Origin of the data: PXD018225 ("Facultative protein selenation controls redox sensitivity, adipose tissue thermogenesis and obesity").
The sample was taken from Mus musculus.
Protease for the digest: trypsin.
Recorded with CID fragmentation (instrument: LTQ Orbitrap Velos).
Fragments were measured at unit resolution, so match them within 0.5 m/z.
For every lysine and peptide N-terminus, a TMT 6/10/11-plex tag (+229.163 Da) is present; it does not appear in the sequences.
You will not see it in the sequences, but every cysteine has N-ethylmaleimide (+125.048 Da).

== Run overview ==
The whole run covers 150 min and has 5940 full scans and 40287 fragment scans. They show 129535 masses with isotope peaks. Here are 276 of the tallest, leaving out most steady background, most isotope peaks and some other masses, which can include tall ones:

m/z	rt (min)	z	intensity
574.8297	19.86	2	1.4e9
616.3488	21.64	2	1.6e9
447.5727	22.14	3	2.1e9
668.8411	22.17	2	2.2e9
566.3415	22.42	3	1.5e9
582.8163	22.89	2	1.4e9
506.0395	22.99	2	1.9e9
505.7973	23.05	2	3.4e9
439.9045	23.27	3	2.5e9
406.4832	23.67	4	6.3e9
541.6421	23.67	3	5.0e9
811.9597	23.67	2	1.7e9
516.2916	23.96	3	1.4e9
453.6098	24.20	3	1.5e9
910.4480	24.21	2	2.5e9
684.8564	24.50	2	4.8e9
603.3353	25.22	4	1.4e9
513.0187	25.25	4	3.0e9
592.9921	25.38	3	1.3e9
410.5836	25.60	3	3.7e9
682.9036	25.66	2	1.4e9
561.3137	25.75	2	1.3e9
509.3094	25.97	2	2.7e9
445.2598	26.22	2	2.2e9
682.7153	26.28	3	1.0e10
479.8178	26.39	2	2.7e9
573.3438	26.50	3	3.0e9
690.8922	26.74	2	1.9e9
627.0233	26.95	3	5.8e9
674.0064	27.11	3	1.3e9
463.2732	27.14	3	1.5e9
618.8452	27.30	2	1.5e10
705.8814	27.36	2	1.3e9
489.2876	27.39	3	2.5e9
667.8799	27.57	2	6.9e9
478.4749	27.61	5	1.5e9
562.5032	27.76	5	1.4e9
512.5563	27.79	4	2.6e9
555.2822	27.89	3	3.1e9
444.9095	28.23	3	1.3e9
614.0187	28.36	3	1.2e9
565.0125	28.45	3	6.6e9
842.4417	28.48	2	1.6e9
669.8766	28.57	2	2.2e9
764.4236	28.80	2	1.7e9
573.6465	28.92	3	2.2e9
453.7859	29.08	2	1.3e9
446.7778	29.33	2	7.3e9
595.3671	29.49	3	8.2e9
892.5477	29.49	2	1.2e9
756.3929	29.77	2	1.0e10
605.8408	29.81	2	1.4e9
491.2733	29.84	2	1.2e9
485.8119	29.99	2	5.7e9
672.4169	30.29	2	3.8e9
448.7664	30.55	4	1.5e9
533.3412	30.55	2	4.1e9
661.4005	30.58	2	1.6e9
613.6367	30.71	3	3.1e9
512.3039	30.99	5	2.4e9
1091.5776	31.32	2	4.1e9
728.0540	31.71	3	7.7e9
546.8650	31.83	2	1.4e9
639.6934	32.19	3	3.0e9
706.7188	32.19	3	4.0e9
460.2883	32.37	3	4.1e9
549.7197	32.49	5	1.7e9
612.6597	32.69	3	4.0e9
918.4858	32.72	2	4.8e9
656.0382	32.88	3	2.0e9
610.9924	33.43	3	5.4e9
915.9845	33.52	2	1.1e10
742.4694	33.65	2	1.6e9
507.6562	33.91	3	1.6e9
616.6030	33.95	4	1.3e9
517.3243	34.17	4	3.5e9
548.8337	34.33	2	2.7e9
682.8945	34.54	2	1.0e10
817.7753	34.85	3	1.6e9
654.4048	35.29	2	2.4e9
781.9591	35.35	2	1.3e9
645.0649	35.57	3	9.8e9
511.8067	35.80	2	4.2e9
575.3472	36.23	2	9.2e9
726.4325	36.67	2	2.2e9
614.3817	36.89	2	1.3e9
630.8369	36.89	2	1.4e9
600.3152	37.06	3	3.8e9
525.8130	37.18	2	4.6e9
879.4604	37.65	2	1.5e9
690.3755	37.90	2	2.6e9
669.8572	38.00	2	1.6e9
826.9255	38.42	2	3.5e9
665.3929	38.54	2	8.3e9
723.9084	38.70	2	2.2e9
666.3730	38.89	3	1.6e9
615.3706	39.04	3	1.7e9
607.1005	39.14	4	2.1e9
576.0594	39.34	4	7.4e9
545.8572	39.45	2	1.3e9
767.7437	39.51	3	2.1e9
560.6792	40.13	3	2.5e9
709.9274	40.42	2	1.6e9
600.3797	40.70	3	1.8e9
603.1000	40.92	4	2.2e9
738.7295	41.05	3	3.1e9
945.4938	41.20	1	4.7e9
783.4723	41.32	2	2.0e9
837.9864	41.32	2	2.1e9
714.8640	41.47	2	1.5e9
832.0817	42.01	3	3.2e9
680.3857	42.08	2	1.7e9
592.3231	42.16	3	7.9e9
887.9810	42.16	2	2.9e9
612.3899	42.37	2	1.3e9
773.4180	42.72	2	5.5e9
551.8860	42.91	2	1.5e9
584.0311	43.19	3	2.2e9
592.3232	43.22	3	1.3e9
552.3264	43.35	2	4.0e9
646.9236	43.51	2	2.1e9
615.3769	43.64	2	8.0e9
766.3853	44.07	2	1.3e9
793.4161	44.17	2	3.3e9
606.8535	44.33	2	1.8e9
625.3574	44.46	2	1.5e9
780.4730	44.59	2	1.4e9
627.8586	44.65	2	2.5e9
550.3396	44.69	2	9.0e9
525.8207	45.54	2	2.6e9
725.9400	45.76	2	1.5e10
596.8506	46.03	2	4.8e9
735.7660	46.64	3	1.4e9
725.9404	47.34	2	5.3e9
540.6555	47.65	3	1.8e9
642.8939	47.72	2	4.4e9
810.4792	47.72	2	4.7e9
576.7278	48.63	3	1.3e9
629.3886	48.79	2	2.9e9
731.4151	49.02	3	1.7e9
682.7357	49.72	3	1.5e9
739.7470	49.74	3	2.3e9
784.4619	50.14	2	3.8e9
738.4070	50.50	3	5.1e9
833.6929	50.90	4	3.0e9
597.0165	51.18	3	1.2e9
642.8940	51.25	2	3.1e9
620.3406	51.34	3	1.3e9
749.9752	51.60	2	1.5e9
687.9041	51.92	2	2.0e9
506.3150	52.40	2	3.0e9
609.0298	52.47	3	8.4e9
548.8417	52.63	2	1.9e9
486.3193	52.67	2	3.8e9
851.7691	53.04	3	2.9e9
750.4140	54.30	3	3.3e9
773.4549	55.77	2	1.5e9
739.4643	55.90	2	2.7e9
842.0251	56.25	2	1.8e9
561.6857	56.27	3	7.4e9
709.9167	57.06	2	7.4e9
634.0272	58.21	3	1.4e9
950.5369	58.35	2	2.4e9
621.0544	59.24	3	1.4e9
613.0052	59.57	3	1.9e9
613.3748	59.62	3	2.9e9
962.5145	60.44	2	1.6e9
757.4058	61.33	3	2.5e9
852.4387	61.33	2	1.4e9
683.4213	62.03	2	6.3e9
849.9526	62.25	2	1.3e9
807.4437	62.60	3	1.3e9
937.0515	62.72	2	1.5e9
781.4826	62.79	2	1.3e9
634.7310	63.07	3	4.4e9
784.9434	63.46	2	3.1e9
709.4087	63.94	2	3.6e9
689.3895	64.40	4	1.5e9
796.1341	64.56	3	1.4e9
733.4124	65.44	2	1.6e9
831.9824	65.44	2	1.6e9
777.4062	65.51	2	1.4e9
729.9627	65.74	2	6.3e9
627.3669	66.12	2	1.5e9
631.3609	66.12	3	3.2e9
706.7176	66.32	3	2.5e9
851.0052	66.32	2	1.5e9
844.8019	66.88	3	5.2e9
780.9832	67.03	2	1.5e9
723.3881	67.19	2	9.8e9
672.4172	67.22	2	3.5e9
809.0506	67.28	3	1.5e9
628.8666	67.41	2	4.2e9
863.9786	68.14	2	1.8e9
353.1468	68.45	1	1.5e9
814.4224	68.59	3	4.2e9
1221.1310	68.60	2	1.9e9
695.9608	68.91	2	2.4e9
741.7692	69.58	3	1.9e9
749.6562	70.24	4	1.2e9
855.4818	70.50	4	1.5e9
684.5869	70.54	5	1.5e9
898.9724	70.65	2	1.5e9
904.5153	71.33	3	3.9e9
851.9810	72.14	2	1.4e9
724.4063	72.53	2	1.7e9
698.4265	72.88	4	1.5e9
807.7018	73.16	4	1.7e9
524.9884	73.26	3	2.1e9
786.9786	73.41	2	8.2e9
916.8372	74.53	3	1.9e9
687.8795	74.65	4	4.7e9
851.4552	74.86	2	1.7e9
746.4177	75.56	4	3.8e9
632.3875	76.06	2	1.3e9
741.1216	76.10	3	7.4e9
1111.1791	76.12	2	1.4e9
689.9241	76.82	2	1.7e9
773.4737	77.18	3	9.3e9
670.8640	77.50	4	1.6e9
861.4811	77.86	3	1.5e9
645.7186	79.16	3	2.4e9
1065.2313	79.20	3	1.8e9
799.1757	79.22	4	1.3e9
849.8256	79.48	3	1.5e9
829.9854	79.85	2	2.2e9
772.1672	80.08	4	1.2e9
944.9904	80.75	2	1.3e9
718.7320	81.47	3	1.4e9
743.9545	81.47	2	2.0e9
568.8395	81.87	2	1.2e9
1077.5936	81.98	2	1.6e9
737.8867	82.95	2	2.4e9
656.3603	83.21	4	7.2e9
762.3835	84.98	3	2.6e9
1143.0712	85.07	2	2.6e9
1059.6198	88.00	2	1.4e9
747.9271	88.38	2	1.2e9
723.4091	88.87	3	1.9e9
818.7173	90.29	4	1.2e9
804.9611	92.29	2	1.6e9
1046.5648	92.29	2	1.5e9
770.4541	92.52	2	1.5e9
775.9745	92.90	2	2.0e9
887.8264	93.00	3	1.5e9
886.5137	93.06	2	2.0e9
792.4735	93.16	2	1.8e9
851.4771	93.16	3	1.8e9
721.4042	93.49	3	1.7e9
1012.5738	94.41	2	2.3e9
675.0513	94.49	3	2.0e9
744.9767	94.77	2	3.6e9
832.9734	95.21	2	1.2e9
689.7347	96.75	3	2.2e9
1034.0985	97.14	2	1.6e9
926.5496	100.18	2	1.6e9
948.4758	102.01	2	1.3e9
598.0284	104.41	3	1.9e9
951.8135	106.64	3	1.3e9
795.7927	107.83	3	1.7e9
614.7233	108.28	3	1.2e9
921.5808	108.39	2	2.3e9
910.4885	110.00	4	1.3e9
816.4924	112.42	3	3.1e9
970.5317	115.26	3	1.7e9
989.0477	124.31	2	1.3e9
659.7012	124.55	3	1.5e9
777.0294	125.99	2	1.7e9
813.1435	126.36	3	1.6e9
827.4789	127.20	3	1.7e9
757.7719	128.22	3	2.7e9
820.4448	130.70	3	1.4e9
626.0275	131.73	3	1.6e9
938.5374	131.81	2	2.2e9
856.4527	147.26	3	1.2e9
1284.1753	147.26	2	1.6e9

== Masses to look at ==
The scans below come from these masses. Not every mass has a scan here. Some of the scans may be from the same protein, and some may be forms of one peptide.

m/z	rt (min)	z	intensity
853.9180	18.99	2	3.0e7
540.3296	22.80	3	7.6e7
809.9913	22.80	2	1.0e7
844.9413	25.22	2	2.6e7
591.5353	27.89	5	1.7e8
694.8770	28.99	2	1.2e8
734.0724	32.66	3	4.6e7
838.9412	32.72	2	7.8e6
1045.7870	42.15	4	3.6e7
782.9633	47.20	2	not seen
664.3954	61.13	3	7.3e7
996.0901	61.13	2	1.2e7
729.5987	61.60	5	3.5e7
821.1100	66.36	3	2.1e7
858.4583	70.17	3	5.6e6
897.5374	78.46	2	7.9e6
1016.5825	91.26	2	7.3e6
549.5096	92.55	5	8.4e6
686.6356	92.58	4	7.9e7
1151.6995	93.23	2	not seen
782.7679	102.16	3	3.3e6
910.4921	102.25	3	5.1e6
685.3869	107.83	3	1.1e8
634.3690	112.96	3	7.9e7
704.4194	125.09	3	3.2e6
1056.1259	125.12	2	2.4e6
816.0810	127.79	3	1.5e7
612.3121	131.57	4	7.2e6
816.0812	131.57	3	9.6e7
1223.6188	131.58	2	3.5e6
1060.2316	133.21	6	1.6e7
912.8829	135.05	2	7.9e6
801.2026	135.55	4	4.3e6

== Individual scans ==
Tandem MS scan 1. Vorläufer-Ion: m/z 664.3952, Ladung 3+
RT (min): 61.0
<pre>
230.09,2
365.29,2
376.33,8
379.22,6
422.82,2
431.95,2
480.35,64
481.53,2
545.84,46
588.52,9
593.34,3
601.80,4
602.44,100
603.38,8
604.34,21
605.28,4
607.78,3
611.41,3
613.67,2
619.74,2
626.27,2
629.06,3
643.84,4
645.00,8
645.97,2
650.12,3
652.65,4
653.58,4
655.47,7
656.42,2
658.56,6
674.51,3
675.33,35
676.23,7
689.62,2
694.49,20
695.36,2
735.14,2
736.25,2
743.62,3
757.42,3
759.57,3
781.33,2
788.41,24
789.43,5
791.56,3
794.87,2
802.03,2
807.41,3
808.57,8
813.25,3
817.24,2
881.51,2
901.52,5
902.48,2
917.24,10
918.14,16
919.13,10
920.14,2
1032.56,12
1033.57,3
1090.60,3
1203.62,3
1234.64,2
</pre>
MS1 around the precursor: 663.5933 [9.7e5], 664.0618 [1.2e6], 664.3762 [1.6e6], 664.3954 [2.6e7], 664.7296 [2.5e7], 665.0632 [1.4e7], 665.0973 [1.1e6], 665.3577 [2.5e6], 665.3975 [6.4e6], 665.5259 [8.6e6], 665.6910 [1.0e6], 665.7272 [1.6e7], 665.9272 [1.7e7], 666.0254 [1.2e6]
Assignment: KAVSDMLIACK 0.99
From: Talin-2 (Tln2, Q71LX4)
Assignments: {"y1": 376.33, "b3^2": 379.22, "b5^2": 480.35, "b6^2": 545.84, "b7-18^2": 593.34, "b7^2": 602.44, "y2": 604.34, "y2 13C": 605.28, "y3": 675.33, "y3 13C": 676.23, "b9^2": 694.49, "b3": 757.42, "y4": 788.41, "y4 13C": 789.43, "b10^2": 808.57, "y5": 901.52, "y5 13C": 902.48, "y6": 1032.56, "y6 13C": 1033.57, "b6": 1090.60, "b7": 1203.62, "y8": 1234.64}

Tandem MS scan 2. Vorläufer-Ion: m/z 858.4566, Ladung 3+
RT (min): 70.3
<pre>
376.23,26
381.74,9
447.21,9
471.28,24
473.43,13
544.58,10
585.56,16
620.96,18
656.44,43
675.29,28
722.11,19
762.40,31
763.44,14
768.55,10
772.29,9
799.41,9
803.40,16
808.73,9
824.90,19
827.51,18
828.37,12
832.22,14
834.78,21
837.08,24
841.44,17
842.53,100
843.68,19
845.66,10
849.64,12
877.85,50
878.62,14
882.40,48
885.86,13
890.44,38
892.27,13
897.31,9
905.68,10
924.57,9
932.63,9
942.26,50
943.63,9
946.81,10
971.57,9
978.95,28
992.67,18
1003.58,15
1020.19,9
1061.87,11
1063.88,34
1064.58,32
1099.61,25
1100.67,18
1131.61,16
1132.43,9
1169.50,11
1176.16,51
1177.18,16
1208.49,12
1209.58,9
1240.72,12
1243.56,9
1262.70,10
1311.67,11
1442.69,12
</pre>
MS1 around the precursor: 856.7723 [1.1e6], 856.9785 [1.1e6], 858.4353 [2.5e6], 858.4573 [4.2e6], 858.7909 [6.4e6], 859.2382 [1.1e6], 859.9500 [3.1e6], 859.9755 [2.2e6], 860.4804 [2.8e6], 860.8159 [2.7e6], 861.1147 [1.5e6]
Assignment: AAVPTVSDQAAAMQLSQCAK 0.99
From: Talin-2 (Tln2, Q71LX4)
Assignments: {"y1": 376.23, "y2": 447.21, "b3": 471.28, "b10^2": 585.56, "b11^2": 620.96, "b12^2": 656.44, "y3": 675.29, "b13^2": 722.11, "b6": 768.55, "y4": 803.40, "a7": 827.51, "b15^2": 842.53, "b16^2": 885.86, "y5": 890.44, "y6 or y16^2": 1003.58, "b18^2": 1063.88, "b19^2": 1099.61, "y7": 1131.61, "y7 13C": 1132.43, "b10": 1169.50, "b11": 1240.72, "y8": 1262.70, "b12": 1311.67, "b13": 1442.69}

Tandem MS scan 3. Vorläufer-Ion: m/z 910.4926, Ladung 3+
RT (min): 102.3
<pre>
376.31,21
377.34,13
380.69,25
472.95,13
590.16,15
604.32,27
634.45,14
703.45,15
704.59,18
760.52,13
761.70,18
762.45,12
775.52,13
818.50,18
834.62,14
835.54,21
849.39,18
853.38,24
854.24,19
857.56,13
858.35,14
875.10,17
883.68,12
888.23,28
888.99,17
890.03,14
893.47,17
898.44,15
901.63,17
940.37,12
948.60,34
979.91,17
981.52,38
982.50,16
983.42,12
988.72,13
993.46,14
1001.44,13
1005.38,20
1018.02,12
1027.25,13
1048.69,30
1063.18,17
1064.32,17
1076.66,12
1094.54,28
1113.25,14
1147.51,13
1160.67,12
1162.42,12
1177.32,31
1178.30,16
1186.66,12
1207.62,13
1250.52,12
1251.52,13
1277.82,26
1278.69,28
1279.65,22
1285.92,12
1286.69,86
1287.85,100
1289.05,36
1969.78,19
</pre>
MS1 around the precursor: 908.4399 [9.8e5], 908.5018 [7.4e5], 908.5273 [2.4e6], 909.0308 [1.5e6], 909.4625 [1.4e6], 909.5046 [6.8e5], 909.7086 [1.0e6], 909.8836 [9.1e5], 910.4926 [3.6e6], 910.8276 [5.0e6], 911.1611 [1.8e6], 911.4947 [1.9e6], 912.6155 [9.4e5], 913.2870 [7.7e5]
Assignment: FQESLFIINNFANSDRPMK 0.99
From: Dedicator of cytokinesis protein 11 (Dock11, A2AF47)
Assignments: {"y1": 376.31, "y4^2": 380.69, "y3": 604.32, "b3": 634.45, "y4": 760.52, "y11^2": 761.70, "y12^2 or b12-18^2": 818.50, "y5-17": 858.35, "y13^2": 875.10, "y14^2": 948.60, "b6": 981.52, "b6 13C": 982.50, "y15^2": 1005.38, "y16^2": 1048.69, "y7": 1076.66, "b7": 1094.54, "y17^2": 1113.25, "y8": 1147.51, "y18^2": 1177.32, "b8": 1207.62}

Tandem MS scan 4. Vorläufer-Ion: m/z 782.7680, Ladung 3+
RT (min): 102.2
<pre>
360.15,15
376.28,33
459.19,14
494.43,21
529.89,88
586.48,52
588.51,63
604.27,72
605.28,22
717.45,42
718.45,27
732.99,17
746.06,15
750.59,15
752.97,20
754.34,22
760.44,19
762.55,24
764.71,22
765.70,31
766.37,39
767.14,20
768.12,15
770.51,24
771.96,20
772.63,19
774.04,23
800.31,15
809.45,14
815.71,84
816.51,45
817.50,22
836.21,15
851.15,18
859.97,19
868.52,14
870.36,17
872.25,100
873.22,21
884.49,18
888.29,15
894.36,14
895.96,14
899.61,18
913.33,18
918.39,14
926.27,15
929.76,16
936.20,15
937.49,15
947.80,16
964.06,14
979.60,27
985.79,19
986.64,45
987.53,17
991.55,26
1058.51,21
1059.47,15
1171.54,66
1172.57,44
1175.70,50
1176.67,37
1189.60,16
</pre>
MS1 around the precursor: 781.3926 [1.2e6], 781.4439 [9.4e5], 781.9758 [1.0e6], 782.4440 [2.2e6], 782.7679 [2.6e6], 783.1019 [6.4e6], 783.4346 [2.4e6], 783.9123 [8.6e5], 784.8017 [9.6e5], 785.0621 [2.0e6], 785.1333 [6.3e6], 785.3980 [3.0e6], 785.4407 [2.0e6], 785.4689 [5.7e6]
Assignment: QESQEGVALPVYVICK 0.99
From: Adenylyltransferase and sulfurtransferase MOCS3 (Mocs3, A2BDX3)
Assignments: {"y1": 376.28, "b8^2": 529.89, "b9^2": 586.48, "y7^2": 588.51, "y2": 604.27, "y2 13C": 605.28, "y3": 717.45, "b12^2": 766.37, "b13^2": 815.71, "y4": 816.51, "y4 13C": 817.50, "b14^2": 872.25, "y5": 979.60, "b8": 1058.51, "b8 13C": 1059.47, "b9": 1171.54, "b9 13C": 1172.57, "y7": 1175.70, "y7 13C": 1176.67}

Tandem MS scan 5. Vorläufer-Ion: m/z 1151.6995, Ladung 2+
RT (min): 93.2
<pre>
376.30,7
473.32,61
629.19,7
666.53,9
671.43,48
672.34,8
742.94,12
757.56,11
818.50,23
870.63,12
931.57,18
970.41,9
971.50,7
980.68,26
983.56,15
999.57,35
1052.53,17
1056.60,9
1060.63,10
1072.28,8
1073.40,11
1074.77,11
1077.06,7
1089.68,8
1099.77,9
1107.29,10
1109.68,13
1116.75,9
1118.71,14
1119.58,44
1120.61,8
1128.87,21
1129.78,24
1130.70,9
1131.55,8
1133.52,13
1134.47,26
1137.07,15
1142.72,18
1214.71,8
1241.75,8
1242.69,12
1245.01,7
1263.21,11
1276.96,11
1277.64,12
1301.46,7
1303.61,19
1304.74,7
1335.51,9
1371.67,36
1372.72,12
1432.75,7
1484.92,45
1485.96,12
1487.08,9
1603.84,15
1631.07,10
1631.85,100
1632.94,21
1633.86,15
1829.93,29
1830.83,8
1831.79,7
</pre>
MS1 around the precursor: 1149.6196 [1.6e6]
Assignment: IGKLEGWELFPTPK 0.99
From: NADH dehydrogenase [ubiquinone] 1 alpha subcomplex subunit 11 (Ndufa11, Q9D8B4)
Assignments: {"y1": 376.30, "y2": 473.32, "y4": 671.43, "y4 13C": 672.34, "b9^2": 742.94, "b3": 757.56, "y5": 818.50, "b4": 870.63, "y6": 931.57, "y13^2": 980.68, "b5": 999.57, "b6": 1056.60, "y7": 1060.63, "prec-18^2": 1142.72, "a7": 1214.71, "b7": 1242.69, "y9": 1303.61, "y9 13C": 1304.74, "b8": 1371.67, "b8 13C": 1372.72, "y10": 1432.75, "b9": 1484.92, "b9 13C": 1485.96, "b10": 1631.85, "b10 13C": 1632.94, "b12": 1829.93, "b12 13C": 1830.83}

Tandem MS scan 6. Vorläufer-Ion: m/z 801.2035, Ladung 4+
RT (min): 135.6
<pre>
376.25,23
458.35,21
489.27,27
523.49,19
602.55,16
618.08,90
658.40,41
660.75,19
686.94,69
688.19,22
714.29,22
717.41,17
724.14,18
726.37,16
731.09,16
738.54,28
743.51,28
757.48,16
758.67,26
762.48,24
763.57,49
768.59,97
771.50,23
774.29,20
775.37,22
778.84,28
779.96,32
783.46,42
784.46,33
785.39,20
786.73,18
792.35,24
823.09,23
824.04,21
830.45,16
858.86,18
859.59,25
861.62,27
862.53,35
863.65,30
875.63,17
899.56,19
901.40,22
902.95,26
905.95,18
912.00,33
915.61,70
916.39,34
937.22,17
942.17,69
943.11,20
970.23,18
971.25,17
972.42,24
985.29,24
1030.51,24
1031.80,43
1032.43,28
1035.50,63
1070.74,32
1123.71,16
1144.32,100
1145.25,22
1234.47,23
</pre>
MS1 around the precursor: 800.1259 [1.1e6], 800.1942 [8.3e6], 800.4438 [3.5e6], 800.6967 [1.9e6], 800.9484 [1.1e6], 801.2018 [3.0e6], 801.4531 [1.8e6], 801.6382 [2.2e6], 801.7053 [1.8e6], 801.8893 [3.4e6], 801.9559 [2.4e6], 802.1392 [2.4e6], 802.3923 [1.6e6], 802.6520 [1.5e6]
Assignment: NTMSLLAANNLLAGLRGEAM[Oxidation]PSELKL 0.99
From: Glyoxylate reductase/hydroxypyruvate reductase (Grhpr, Q91Z53)
Assignments: {"y6^2": 458.35, "y2": 489.27, "y3": 602.55, "y11^2": 738.54, "b13^2": 778.84, "y14^2": 858.86, "y6": 915.61, "b16^2": 942.17, "y16^2": 972.42, "b8": 1031.80, "b18^2": 1035.50, "b19^2": 1070.74, "b20^2": 1144.32}

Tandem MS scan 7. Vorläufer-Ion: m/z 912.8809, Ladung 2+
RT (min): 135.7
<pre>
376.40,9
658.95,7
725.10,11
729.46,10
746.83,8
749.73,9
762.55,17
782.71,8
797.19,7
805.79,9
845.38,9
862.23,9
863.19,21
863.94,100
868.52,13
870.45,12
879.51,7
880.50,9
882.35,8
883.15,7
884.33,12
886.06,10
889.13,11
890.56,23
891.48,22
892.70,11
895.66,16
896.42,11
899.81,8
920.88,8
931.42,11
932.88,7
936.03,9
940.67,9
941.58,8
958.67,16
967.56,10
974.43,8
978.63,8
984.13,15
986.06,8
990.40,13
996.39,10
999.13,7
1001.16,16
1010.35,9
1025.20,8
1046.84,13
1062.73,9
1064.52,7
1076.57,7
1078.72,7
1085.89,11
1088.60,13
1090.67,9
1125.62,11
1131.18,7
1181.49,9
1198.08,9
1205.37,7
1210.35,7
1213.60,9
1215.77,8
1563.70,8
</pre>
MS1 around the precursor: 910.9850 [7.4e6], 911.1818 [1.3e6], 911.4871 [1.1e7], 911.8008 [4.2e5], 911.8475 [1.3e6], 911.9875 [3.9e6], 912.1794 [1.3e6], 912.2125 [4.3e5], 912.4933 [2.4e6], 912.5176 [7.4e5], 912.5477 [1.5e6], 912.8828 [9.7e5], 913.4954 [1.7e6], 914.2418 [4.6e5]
Assignment: no peptide assigned

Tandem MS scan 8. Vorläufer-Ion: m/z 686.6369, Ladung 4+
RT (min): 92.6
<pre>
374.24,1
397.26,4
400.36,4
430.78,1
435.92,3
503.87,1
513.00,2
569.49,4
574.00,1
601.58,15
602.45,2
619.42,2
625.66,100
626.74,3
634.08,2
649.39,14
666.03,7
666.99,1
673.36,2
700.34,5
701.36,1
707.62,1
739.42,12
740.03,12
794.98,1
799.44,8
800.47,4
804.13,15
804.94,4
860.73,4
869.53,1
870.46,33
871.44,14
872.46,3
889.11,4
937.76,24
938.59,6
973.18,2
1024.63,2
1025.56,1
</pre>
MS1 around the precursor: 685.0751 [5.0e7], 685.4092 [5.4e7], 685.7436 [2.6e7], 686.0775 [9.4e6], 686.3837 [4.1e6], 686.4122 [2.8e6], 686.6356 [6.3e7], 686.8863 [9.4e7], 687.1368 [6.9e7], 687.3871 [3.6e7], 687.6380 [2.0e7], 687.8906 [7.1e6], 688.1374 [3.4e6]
Assignment: IEPMVAPGIEFEPMLIPHHK 0.99
From: Triacylglycerol hydrolase DDHD2 (Ddhd2, Q80Y98)
Assignments: {"y8^2": 601.58, "y14^3": 625.66, "b10^2": 634.08, "y15^3": 649.39, "y9^2": 666.03, "b4": 700.34, "b4 13C": 701.36, "y10^2": 739.42, "b5": 799.44, "b5 13C": 800.47, "y11^2": 804.13, "b6": 870.46, "b6 13C": 871.44, "y13^2": 889.11, "y14^2": 937.76}

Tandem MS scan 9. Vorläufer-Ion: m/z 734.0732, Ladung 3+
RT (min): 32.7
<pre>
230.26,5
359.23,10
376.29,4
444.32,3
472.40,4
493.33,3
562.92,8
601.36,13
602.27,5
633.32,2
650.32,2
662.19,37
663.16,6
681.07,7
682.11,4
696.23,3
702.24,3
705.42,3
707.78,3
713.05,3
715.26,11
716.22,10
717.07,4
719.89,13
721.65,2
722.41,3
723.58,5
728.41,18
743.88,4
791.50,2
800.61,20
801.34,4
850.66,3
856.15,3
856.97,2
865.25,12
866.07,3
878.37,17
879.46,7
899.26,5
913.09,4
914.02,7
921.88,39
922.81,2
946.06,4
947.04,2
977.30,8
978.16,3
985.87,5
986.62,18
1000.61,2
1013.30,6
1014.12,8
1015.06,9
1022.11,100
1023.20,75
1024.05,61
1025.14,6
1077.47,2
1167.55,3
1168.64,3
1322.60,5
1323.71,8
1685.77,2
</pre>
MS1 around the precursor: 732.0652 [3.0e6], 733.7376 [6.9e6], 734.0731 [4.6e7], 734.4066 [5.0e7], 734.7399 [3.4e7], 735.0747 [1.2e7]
Assignment: EIENYPTCYKK 0.99
From: Gamma-soluble NSF attachment protein (Napg, Q9CWZ7)
Assignments: {"b1": 359.23, "y1": 376.29, "a2": 444.32, "b2": 472.40, "y4^2": 562.92, "b3": 601.36, "b3 13C": 602.27, "y6^2": 662.19, "b4": 715.26, "prec-18^3": 728.41, "y8-18^2": 791.50, "y8^2": 800.61, "y9^2": 865.25, "b5": 878.37, "y10^2": 921.88, "y6": 1322.60}

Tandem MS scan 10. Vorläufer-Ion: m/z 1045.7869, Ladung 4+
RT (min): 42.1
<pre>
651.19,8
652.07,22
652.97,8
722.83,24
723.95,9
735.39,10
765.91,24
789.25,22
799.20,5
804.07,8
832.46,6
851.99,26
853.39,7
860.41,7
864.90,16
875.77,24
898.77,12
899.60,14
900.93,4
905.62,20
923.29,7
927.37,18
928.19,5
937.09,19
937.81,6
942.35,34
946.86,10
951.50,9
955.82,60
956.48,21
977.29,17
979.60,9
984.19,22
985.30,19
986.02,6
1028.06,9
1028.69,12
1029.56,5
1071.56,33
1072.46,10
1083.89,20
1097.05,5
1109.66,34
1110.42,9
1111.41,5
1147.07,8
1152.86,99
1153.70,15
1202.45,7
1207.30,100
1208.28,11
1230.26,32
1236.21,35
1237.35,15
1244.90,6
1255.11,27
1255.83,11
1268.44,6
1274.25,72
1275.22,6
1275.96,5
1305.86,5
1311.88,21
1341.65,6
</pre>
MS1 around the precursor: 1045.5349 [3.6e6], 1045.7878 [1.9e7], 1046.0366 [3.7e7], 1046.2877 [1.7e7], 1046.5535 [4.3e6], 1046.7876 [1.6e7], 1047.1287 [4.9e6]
Assignment: KKSPATPQAKPDGAAGMAAEEEEDEYSGGLC at M+1 0.99
From: Gamma-soluble NSF attachment protein (Napg, Q9CWZ7)
Assignments: {"b9^2": 799.20, "b17^3": 851.99, "y7": 853.39, "b18^3": 875.77, "b20^3": 942.35, "b23^3": 1071.56, "b12^2": 1083.89, "b24^3": 1109.66, "b25^3": 1152.86, "b26^3": 1207.30, "b27^3": 1236.21, "b29^3": 1274.25, "b30^3": 1311.88}

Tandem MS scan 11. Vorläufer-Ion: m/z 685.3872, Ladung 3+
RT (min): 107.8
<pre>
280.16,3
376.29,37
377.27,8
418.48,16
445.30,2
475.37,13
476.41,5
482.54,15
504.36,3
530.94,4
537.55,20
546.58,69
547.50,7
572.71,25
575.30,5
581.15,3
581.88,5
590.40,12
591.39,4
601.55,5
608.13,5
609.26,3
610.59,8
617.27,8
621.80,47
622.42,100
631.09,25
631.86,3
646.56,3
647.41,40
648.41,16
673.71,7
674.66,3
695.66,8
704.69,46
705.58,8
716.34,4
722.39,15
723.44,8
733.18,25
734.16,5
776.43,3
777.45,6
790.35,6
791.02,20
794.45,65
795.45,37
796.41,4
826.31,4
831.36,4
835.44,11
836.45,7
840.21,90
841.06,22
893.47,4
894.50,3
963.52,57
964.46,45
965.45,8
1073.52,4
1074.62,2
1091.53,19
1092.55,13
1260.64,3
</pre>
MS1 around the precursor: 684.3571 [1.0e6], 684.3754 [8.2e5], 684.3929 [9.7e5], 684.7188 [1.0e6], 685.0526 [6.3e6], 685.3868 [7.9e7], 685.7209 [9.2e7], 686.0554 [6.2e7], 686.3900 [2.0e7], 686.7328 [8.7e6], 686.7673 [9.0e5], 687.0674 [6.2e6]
Assignment: unassigned

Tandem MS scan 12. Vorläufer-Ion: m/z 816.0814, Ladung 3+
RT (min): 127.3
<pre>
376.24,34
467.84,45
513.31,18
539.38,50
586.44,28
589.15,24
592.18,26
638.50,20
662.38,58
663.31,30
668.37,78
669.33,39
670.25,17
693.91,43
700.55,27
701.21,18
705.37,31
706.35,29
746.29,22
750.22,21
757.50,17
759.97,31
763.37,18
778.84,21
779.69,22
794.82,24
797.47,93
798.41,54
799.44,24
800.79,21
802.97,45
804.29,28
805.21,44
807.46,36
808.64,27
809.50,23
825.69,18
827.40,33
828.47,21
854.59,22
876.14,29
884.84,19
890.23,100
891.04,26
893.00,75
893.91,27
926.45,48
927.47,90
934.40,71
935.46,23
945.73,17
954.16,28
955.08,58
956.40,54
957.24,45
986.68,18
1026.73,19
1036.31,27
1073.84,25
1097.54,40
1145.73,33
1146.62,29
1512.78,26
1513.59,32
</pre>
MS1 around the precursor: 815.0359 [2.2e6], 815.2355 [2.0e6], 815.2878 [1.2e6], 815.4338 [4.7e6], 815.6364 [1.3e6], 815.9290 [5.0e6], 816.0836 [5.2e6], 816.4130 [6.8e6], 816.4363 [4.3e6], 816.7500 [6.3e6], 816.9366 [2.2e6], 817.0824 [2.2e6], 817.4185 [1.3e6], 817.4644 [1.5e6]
Assignment: AFVDFFSQCLHEEYK 0.99
From: Very-long-chain 3-oxoacyl-CoA reductase (Hsd17b12, O70503)
Assignments: {"y1": 376.24, "y5^2": 467.84, "b7-18^2": 513.31, "y2": 539.38, "b8^2": 586.44, "y7^2": 638.50, "b4": 662.38, "b4 13C": 663.31, "y3": 668.37, "y3 13C": 669.33, "b9^2": 700.55, "y9^2": 746.29, "y4": 797.47, "y4 13C": 798.41, "b11^2": 825.69, "b12^2": 890.23, "y11^2": 893.00, "y5": 934.40, "y5 13C": 935.46, "b6": 956.40, "b14^2": 1036.31, "y14^2": 1073.84, "b10": 1512.78}

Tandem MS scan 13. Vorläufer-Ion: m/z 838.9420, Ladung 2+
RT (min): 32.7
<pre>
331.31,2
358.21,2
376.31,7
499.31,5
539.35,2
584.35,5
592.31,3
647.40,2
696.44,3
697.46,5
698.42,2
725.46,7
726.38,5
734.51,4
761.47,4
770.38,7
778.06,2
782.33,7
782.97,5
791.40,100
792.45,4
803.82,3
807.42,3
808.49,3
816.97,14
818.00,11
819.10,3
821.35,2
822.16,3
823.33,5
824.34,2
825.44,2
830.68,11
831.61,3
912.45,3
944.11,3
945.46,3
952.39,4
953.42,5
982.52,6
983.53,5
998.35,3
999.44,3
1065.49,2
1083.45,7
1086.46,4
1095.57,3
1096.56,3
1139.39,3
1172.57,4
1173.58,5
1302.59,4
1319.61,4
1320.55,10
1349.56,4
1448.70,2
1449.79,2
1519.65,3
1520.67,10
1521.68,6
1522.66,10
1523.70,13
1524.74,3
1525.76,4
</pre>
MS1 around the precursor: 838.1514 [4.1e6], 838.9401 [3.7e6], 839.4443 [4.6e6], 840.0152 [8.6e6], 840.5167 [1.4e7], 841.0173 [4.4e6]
Assignment: QFSSSGEWYK 0.90
From: Pre-mRNA-splicing factor SLU7 (Slu7, Q8BHJ9)
Assignments: {"y1": 376.31, "y2": 539.35, "b3": 592.31, "y3": 725.46, "b6": 823.33, "b6 13C": 824.34, "b7": 952.39, "y8": 1172.57, "y9-17": 1302.59, "y9": 1319.61}

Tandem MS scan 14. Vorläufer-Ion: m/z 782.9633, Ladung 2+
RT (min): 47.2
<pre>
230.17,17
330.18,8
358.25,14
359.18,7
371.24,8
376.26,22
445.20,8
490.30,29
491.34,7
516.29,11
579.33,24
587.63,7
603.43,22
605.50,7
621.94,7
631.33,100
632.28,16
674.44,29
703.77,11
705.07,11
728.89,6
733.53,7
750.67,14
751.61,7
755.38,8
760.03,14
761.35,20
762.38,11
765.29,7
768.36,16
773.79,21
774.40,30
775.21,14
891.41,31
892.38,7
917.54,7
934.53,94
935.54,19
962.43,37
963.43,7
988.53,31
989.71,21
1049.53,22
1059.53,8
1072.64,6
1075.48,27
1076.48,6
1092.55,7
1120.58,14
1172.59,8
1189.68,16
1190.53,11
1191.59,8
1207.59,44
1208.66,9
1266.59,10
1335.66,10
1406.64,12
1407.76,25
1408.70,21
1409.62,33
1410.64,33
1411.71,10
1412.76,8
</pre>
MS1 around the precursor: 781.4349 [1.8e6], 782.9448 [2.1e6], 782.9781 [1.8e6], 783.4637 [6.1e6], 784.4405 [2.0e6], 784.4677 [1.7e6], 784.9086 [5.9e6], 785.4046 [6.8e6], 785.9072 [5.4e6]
Assignment: QSADFLAINK 0.99
From: Dedicator of cytokinesis protein 11 (Dock11, A2AF47)
Assignments: {"a1": 330.18, "b1 or y1-18": 358.25, "y1": 376.26, "b2": 445.20, "y2": 490.30, "y2 13C": 491.34, "b3": 516.29, "y3": 603.43, "b4": 631.33, "b4 13C": 632.28, "y4": 674.44, "b5-17": 761.35, "b5-17 13C": 762.38, "prec-18^2": 774.40, "b6": 891.41, "b6 13C": 892.38, "y6-17": 917.54, "y6": 934.53, "y6 13C": 935.54, "b7": 962.43, "b7 13C": 963.43, "y7": 1049.53, "b8": 1075.48, "b8 13C": 1076.48, "y8": 1120.58, "b9-17": 1172.59, "b9 or y9-18": 1189.68, "y9": 1207.59, "y9 13C": 1208.66}

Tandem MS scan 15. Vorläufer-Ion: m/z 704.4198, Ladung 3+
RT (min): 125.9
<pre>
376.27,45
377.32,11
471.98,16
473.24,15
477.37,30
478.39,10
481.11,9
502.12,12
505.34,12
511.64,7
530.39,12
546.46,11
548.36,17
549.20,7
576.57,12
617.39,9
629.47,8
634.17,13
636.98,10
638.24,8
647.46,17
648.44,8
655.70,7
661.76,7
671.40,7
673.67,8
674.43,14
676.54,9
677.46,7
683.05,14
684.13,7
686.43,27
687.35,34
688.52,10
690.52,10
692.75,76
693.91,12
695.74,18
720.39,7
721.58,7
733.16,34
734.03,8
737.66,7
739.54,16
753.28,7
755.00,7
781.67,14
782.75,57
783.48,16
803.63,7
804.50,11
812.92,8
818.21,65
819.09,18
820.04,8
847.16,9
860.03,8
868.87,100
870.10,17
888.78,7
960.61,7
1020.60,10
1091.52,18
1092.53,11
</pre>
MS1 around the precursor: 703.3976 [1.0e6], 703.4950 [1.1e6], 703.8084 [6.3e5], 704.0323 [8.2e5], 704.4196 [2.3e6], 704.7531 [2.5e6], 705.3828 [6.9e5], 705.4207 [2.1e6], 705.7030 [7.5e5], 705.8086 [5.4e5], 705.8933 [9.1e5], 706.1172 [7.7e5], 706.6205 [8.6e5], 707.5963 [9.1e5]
Assignment: GIFVQSVMPYLVATK 0.99
From: Very-long-chain 3-oxoacyl-CoA reductase (Hsd17b12, O70503)
Assignments: {"y1": 376.27, "y1 13C": 377.32, "b7-18^2": 471.98, "y2": 477.37, "y2 13C": 478.39, "b7^2": 481.11, "y3-18": 530.39, "b8^2": 546.46, "y3": 548.36, "y3 13C": 549.20, "y8^2": 576.57, "y4": 647.46, "y4 13C": 648.44, "b10^2": 676.54, "b11^2": 733.16, "b12^2 or y12^2": 782.75, "b13^2": 818.21, "b14^2": 868.87, "b7": 960.61, "y7": 1020.60, "b8": 1091.52, "b8 13C": 1092.53}

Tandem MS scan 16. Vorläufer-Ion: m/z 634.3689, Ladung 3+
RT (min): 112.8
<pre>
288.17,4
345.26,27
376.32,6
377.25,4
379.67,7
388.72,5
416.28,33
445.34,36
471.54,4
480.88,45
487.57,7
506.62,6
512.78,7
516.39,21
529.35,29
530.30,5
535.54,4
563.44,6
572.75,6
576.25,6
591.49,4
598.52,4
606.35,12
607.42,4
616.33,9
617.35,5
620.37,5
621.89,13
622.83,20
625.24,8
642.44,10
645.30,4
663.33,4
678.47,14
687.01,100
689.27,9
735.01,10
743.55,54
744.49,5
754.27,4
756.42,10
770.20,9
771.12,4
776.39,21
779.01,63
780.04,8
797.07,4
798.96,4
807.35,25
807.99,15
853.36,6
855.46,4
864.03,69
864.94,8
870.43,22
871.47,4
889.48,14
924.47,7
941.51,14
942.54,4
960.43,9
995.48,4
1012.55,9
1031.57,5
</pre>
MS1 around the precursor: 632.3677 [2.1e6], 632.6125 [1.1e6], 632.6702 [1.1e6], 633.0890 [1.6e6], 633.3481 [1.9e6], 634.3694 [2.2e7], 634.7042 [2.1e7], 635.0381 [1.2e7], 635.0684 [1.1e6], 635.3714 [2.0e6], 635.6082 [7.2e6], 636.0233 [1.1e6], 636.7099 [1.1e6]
Assignment: NTMSLLAANNLLAGLR 0.99
From: Glyoxylate reductase/hydroxypyruvate reductase (Grhpr, Q91Z53)
Assignments: {"y2": 288.17, "y3": 345.26, "y4": 416.28, "b2": 445.34, "b7^2": 480.88, "b8^2": 516.39, "y5": 529.35, "y5 13C": 530.30, "y11^2": 563.44, "b3": 576.25, "y6": 642.44, "b4-18": 645.30, "b11^2": 687.01, "b12^2": 743.55, "y7": 756.42, "b5": 776.39, "b13^2": 779.01, "b14^2": 807.35, "b15^2": 864.03, "y8": 870.43, "b6": 889.48, "y9-17": 924.47, "y9": 941.51, "b7": 960.43, "y10": 1012.55, "b8": 1031.57}

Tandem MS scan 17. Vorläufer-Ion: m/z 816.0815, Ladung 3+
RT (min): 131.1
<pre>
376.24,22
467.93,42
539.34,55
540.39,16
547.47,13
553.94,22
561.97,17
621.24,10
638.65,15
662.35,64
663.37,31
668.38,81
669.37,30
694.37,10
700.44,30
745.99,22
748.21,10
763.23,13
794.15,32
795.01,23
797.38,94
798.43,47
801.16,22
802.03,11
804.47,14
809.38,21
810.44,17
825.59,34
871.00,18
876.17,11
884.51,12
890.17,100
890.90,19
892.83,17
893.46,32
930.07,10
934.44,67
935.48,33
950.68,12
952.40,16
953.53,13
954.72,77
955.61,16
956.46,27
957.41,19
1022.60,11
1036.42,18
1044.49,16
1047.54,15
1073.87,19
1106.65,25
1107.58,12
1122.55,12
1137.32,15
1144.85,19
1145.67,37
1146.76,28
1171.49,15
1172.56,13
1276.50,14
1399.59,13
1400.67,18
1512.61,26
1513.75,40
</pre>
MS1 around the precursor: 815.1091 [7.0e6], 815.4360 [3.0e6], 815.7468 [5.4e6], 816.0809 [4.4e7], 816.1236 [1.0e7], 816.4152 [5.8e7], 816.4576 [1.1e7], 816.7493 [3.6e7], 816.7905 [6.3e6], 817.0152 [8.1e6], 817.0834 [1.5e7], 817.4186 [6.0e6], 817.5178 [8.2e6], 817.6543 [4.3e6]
The same precursor as scan 12, but 4 min later. The peaks in common include scan 12's y3, y4, y5, y5^2, y7^2, y9^2, y11^2 and y14^2.
Assignment: AFVDFFSQCLHEEYK 0.99
From: Very-long-chain 3-oxoacyl-CoA reductase (Hsd17b12, O70503)
Assignments: {"y1": 376.24, "y5^2": 467.93, "y2": 539.34, "y2 13C": 540.39, "y7^2": 638.65, "b4": 662.35, "b4 13C": 663.37, "y3": 668.38, "y3 13C": 669.37, "b9^2": 700.44, "y9^2": 745.99, "y4": 797.38, "y4 13C": 798.43, "b5": 809.38, "b11^2": 825.59, "b12^2": 890.17, "y11^2": 892.83, "y5": 934.44, "y5 13C": 935.48, "y12^2": 950.68, "b13^2": 954.72, "b6": 956.46, "b6 13C": 957.41, "b14^2": 1036.42, "y6": 1047.54, "y14^2": 1073.87, "b8": 1171.49, "b8 13C": 1172.56, "b9": 1399.59, "b10": 1512.61}

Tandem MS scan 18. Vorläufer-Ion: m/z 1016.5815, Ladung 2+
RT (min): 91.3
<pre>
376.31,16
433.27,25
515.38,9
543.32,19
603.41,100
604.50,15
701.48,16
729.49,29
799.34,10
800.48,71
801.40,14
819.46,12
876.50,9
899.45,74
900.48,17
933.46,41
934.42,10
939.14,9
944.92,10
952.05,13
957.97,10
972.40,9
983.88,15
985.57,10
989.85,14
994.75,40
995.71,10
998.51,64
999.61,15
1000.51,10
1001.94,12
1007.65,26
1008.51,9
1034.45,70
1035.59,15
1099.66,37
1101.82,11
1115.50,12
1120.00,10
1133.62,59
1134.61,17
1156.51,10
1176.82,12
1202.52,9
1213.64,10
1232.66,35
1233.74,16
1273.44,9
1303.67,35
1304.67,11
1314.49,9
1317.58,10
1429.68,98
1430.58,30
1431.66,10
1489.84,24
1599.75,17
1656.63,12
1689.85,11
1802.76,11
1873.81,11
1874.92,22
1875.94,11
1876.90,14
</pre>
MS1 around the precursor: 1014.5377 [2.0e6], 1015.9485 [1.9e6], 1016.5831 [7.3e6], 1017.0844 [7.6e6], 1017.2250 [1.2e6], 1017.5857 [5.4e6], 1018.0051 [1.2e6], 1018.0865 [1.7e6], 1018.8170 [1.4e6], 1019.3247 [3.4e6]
Assignment: LGE[Methyl]WAVVTGGTDGIGK 0.85
From: Very-long-chain 3-oxoacyl-CoA reductase (Hsd17b12, O70503)
Assignments: {"y1": 376.31, "y2": 433.27, "a3": 515.38, "b3": 543.32, "y4": 603.41, "y4 13C": 604.50, "a4 or y5-17": 701.48, "b4": 729.49, "b5": 800.48, "y6": 819.46, "y7": 876.50, "b6": 899.45, "b6 13C": 900.48, "y8": 933.46, "y8 13C": 934.42, "b7": 998.51, "b7 13C": 999.61, "prec-18^2": 1007.65, "y9": 1034.45, "y9 13C": 1035.59, "b8": 1099.66, "y10": 1133.62, "y10 13C": 1134.61, "b9": 1156.51, "b10": 1213.64, "y11": 1232.66, "y11 13C": 1233.74, "y12": 1303.67, "y12 13C": 1304.67, "b12": 1429.68, "b12 13C": 1430.58, "y13": 1489.84, "b14": 1599.75, "y15": 1689.85}

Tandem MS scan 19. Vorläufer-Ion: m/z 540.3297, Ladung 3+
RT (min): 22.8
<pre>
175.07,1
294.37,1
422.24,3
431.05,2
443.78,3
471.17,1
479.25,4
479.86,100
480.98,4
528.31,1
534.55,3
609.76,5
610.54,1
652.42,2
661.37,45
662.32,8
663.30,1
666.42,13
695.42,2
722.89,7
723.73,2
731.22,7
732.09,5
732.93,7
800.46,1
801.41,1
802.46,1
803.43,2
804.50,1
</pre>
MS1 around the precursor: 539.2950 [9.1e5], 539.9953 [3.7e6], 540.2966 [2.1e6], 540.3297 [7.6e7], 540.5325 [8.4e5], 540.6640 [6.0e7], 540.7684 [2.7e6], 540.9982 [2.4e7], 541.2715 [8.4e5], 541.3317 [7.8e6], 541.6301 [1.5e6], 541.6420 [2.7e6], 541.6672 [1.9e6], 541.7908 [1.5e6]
Assignment: KQQDPYLLR 0.99
From: Transducin beta-like protein 2 (Tbl2, Q9R099)
Assignments: {"b3^2": 422.24, "y7-18^2": 443.78, "b4^2": 479.86, "prec-18^3": 534.55, "b6^2": 609.76, "y5": 661.37, "y5 13C": 662.32, "b7^2": 666.42, "b8^2": 722.89}

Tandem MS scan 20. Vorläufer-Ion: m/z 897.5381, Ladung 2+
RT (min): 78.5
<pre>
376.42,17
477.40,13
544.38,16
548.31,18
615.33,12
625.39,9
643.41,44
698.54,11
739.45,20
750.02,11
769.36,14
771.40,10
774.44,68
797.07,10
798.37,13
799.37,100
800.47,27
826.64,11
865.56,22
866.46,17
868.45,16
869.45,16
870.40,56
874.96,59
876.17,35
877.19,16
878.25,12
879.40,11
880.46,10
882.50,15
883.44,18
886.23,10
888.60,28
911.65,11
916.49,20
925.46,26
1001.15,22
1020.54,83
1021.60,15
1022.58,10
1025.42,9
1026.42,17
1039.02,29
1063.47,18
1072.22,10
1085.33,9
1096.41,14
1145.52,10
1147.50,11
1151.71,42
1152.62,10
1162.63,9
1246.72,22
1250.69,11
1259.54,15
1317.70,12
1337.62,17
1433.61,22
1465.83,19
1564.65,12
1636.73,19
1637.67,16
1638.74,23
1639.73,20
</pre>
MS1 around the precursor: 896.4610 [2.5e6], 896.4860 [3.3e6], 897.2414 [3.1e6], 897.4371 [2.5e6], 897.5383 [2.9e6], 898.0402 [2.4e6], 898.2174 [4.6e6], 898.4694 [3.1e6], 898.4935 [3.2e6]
Against scan 15, this peptide measures about 317.18 Da lighter. The peaks in common include that scan's y1, y2, y3 and y7. Moved by the same mass: scan 15's b7 to 643.41 (b4 here), b8 to 774.44 (b5 here).
Assignment: VQSVMPYLVATK 0.99
From: Very-long-chain 3-oxoacyl-CoA reductase (Hsd17b12, O70503)
Assignments: {"y1": 376.42, "y2": 477.40, "b3": 544.38, "y3": 548.31, "a4": 615.33, "b4-18": 625.39, "b4": 643.41, "b5": 774.44, "prec-18^2": 888.60, "y7": 1020.54, "y7 13C": 1021.60, "b8": 1147.50, "y8": 1151.71, "y8 13C": 1152.62, "b9": 1246.72, "y9": 1250.69, "b10": 1317.70, "y11": 1465.83}

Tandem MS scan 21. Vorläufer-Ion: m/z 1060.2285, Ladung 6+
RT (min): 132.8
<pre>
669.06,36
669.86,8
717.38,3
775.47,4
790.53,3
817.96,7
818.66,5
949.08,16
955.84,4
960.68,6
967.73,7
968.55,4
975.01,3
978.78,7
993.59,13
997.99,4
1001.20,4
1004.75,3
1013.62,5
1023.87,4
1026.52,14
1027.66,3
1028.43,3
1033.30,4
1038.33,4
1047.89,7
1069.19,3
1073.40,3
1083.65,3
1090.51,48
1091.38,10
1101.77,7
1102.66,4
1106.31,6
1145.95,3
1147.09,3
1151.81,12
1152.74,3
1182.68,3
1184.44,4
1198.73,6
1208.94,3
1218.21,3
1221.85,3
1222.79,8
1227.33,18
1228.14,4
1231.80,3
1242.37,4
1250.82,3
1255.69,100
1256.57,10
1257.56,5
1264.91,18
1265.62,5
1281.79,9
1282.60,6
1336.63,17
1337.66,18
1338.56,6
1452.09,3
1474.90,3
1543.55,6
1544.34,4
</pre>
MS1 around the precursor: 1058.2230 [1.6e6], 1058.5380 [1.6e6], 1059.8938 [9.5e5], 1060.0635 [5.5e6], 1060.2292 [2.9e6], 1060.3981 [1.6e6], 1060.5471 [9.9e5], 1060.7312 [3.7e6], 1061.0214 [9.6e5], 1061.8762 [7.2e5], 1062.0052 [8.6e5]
Assignment: no peptide assigned

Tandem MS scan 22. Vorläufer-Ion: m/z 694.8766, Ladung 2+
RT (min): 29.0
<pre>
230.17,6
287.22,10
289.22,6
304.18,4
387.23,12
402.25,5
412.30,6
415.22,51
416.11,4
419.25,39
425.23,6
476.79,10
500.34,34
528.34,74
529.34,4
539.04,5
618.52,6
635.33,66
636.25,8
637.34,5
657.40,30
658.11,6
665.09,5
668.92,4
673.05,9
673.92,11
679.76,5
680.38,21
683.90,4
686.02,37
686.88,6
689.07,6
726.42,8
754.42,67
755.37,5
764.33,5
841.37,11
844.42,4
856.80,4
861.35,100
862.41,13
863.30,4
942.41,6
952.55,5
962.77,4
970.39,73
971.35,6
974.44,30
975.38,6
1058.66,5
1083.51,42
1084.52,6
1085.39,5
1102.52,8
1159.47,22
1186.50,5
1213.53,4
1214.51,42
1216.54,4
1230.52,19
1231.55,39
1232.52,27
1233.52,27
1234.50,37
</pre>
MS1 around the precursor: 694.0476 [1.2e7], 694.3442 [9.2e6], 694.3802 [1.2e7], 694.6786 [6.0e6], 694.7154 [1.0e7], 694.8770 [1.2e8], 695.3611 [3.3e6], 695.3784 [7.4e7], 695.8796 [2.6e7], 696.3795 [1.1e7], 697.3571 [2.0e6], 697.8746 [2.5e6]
Assignment: GQLPESELMR 0.99
From: Protrudin (Zfyve27, Q3TXX3)
Assignments: {"b1": 287.22, "a2": 387.23, "y3-17": 402.25, "b2": 415.22, "b2 13C": 416.11, "y3": 419.25, "a3": 500.34, "b3": 528.34, "b3 13C": 529.34, "y5": 635.33, "y5 13C": 636.25, "prec-18^2": 686.02, "a5": 726.42, "b5": 754.42, "b5 13C": 755.37, "y6": 764.33, "b6": 841.37, "y7-17": 844.42, "y7": 861.35, "y7 13C": 862.41, "b7-18": 952.55, "b7": 970.39, "b7 13C": 971.35, "y8": 974.44, "y8 13C": 975.38, "b8": 1083.51, "y9": 1102.52, "b9": 1214.51}

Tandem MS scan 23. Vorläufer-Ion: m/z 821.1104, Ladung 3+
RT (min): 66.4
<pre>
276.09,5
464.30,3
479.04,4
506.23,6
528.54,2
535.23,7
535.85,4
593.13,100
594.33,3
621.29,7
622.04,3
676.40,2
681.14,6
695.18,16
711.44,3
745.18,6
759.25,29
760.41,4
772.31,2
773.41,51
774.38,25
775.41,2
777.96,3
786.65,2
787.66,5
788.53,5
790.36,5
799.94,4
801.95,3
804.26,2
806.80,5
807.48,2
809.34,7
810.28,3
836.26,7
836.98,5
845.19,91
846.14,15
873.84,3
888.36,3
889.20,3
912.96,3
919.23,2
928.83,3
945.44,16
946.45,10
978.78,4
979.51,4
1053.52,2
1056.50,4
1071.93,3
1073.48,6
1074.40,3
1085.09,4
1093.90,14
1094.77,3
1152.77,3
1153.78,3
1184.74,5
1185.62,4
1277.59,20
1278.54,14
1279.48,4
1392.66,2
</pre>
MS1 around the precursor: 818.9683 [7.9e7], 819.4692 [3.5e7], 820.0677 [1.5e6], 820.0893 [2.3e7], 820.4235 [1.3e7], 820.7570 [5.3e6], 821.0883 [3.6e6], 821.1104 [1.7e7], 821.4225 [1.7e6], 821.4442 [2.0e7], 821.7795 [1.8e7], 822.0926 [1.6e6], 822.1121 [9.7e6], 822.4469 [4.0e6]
Assignment: RPVGGFLLDGFQGDPAVTETR 0.99
From: Queuine tRNA-ribosyltransferase accessory subunit 2 (Qtrt2, B8ZXI1)
Assignments: {"y2": 276.09, "y4": 506.23, "b9^2": 593.13, "y6": 676.40, "b11^2": 695.18, "b12^2": 759.25, "y7": 773.41, "y7 13C": 774.38, "b13^2": 787.66, "b14^2": 845.19, "y8": 888.36, "y9": 945.44, "y9 13C": 946.45, "y10-17": 1056.50, "y10": 1073.48, "y10 13C": 1074.40, "b19^2": 1093.90, "b9": 1184.74, "b9 13C": 1185.62, "y12": 1277.59, "y12 13C": 1278.54, "y13": 1392.66}

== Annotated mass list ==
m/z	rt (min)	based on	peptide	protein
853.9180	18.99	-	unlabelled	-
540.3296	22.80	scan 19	KQQDPYLLR	Tbl2
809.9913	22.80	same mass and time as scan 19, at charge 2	KQQDPYLLR	Tbl2
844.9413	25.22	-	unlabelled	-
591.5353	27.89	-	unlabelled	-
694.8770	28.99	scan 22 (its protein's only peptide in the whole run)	GQLPESELMR	Zfyve27 (rests on one peptide)
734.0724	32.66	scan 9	EIENYPTCYKK	Napg
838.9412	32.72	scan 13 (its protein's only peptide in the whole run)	QFSSSGEWYK	Slu7 (rests on one peptide)
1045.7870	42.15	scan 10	KKSPATPQAKPDGAAGMAAEEEEDEYSGGLC at M+1	Napg
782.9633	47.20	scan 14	QSADFLAINK	Dock11
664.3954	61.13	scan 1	KAVSDMLIACK	Tln2
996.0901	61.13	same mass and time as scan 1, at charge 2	KAVSDMLIACK	Tln2
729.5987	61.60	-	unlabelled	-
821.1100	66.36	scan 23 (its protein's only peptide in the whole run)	RPVGGFLLDGFQGDPAVTETR	Qtrt2 (rests on one peptide)
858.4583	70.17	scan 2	AAVPTVSDQAAAMQLSQCAK	Tln2
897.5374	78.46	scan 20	VQSVMPYLVATK	Hsd17b12
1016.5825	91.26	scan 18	LGE[Methyl]WAVVTGGTDGIGK	Hsd17b12
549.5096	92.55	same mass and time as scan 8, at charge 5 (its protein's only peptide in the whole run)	IEPMVAPGIEFEPMLIPHHK	Ddhd2 (rests on one peptide)
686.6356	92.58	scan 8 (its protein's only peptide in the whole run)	IEPMVAPGIEFEPMLIPHHK	Ddhd2 (rests on one peptide)
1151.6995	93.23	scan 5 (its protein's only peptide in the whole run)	IGKLEGWELFPTPK	Ndufa11 (rests on one peptide)
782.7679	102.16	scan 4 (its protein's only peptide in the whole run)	QESQEGVALPVYVICK	Mocs3 (rests on one peptide)
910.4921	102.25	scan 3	FQESLFIINNFANSDRPMK	Dock11
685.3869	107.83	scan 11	unlabelled	-
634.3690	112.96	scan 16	NTMSLLAANNLLAGLR	Grhpr
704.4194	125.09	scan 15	GIFVQSVMPYLVATK	Hsd17b12
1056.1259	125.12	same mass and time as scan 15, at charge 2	GIFVQSVMPYLVATK	Hsd17b12
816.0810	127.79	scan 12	AFVDFFSQCLHEEYK	Hsd17b12
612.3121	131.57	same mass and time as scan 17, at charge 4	AFVDFFSQCLHEEYK	Hsd17b12
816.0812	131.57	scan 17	AFVDFFSQCLHEEYK	Hsd17b12
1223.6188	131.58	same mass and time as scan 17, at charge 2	AFVDFFSQCLHEEYK	Hsd17b12
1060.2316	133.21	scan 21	unlabelled	-
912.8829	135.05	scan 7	unlabelled	-
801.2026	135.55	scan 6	NTMSLLAANNLLAGLRGEAM[Oxidation]PSELKL	Grhpr

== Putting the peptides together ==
- Scans 1 and 2: 2 peptides of Talin-2 (Tln2, Q71LX4). These scans cover residues 1009-1028 and 2122-2132 of its 2375 residues.
- Scans 3 and 14: 2 peptides of Dedicator of cytokinesis protein 11 (Dock11, A2AF47). These scans cover residues 947-956 and 1547-1565 of its 2073 residues.
- Scans 6 and 16: 2 peptides of Glyoxylate reductase/hydroxypyruvate reductase (Grhpr, Q91Z53). These scans cover residues 303-328 of its 328 residues.
- Scans 9 and 10: 2 peptides of Gamma-soluble NSF attachment protein (Napg, Q9CWZ7). These scans cover residues 186-196 and 282-312 of its 312 residues.
- Scans 12, 15, 17, 18 and 20: 4 peptides of Very-long-chain 3-oxoacyl-CoA reductase (Hsd17b12, O70503). These scans cover residues 49-64, 207-221 and 224-238 of its 312 residues.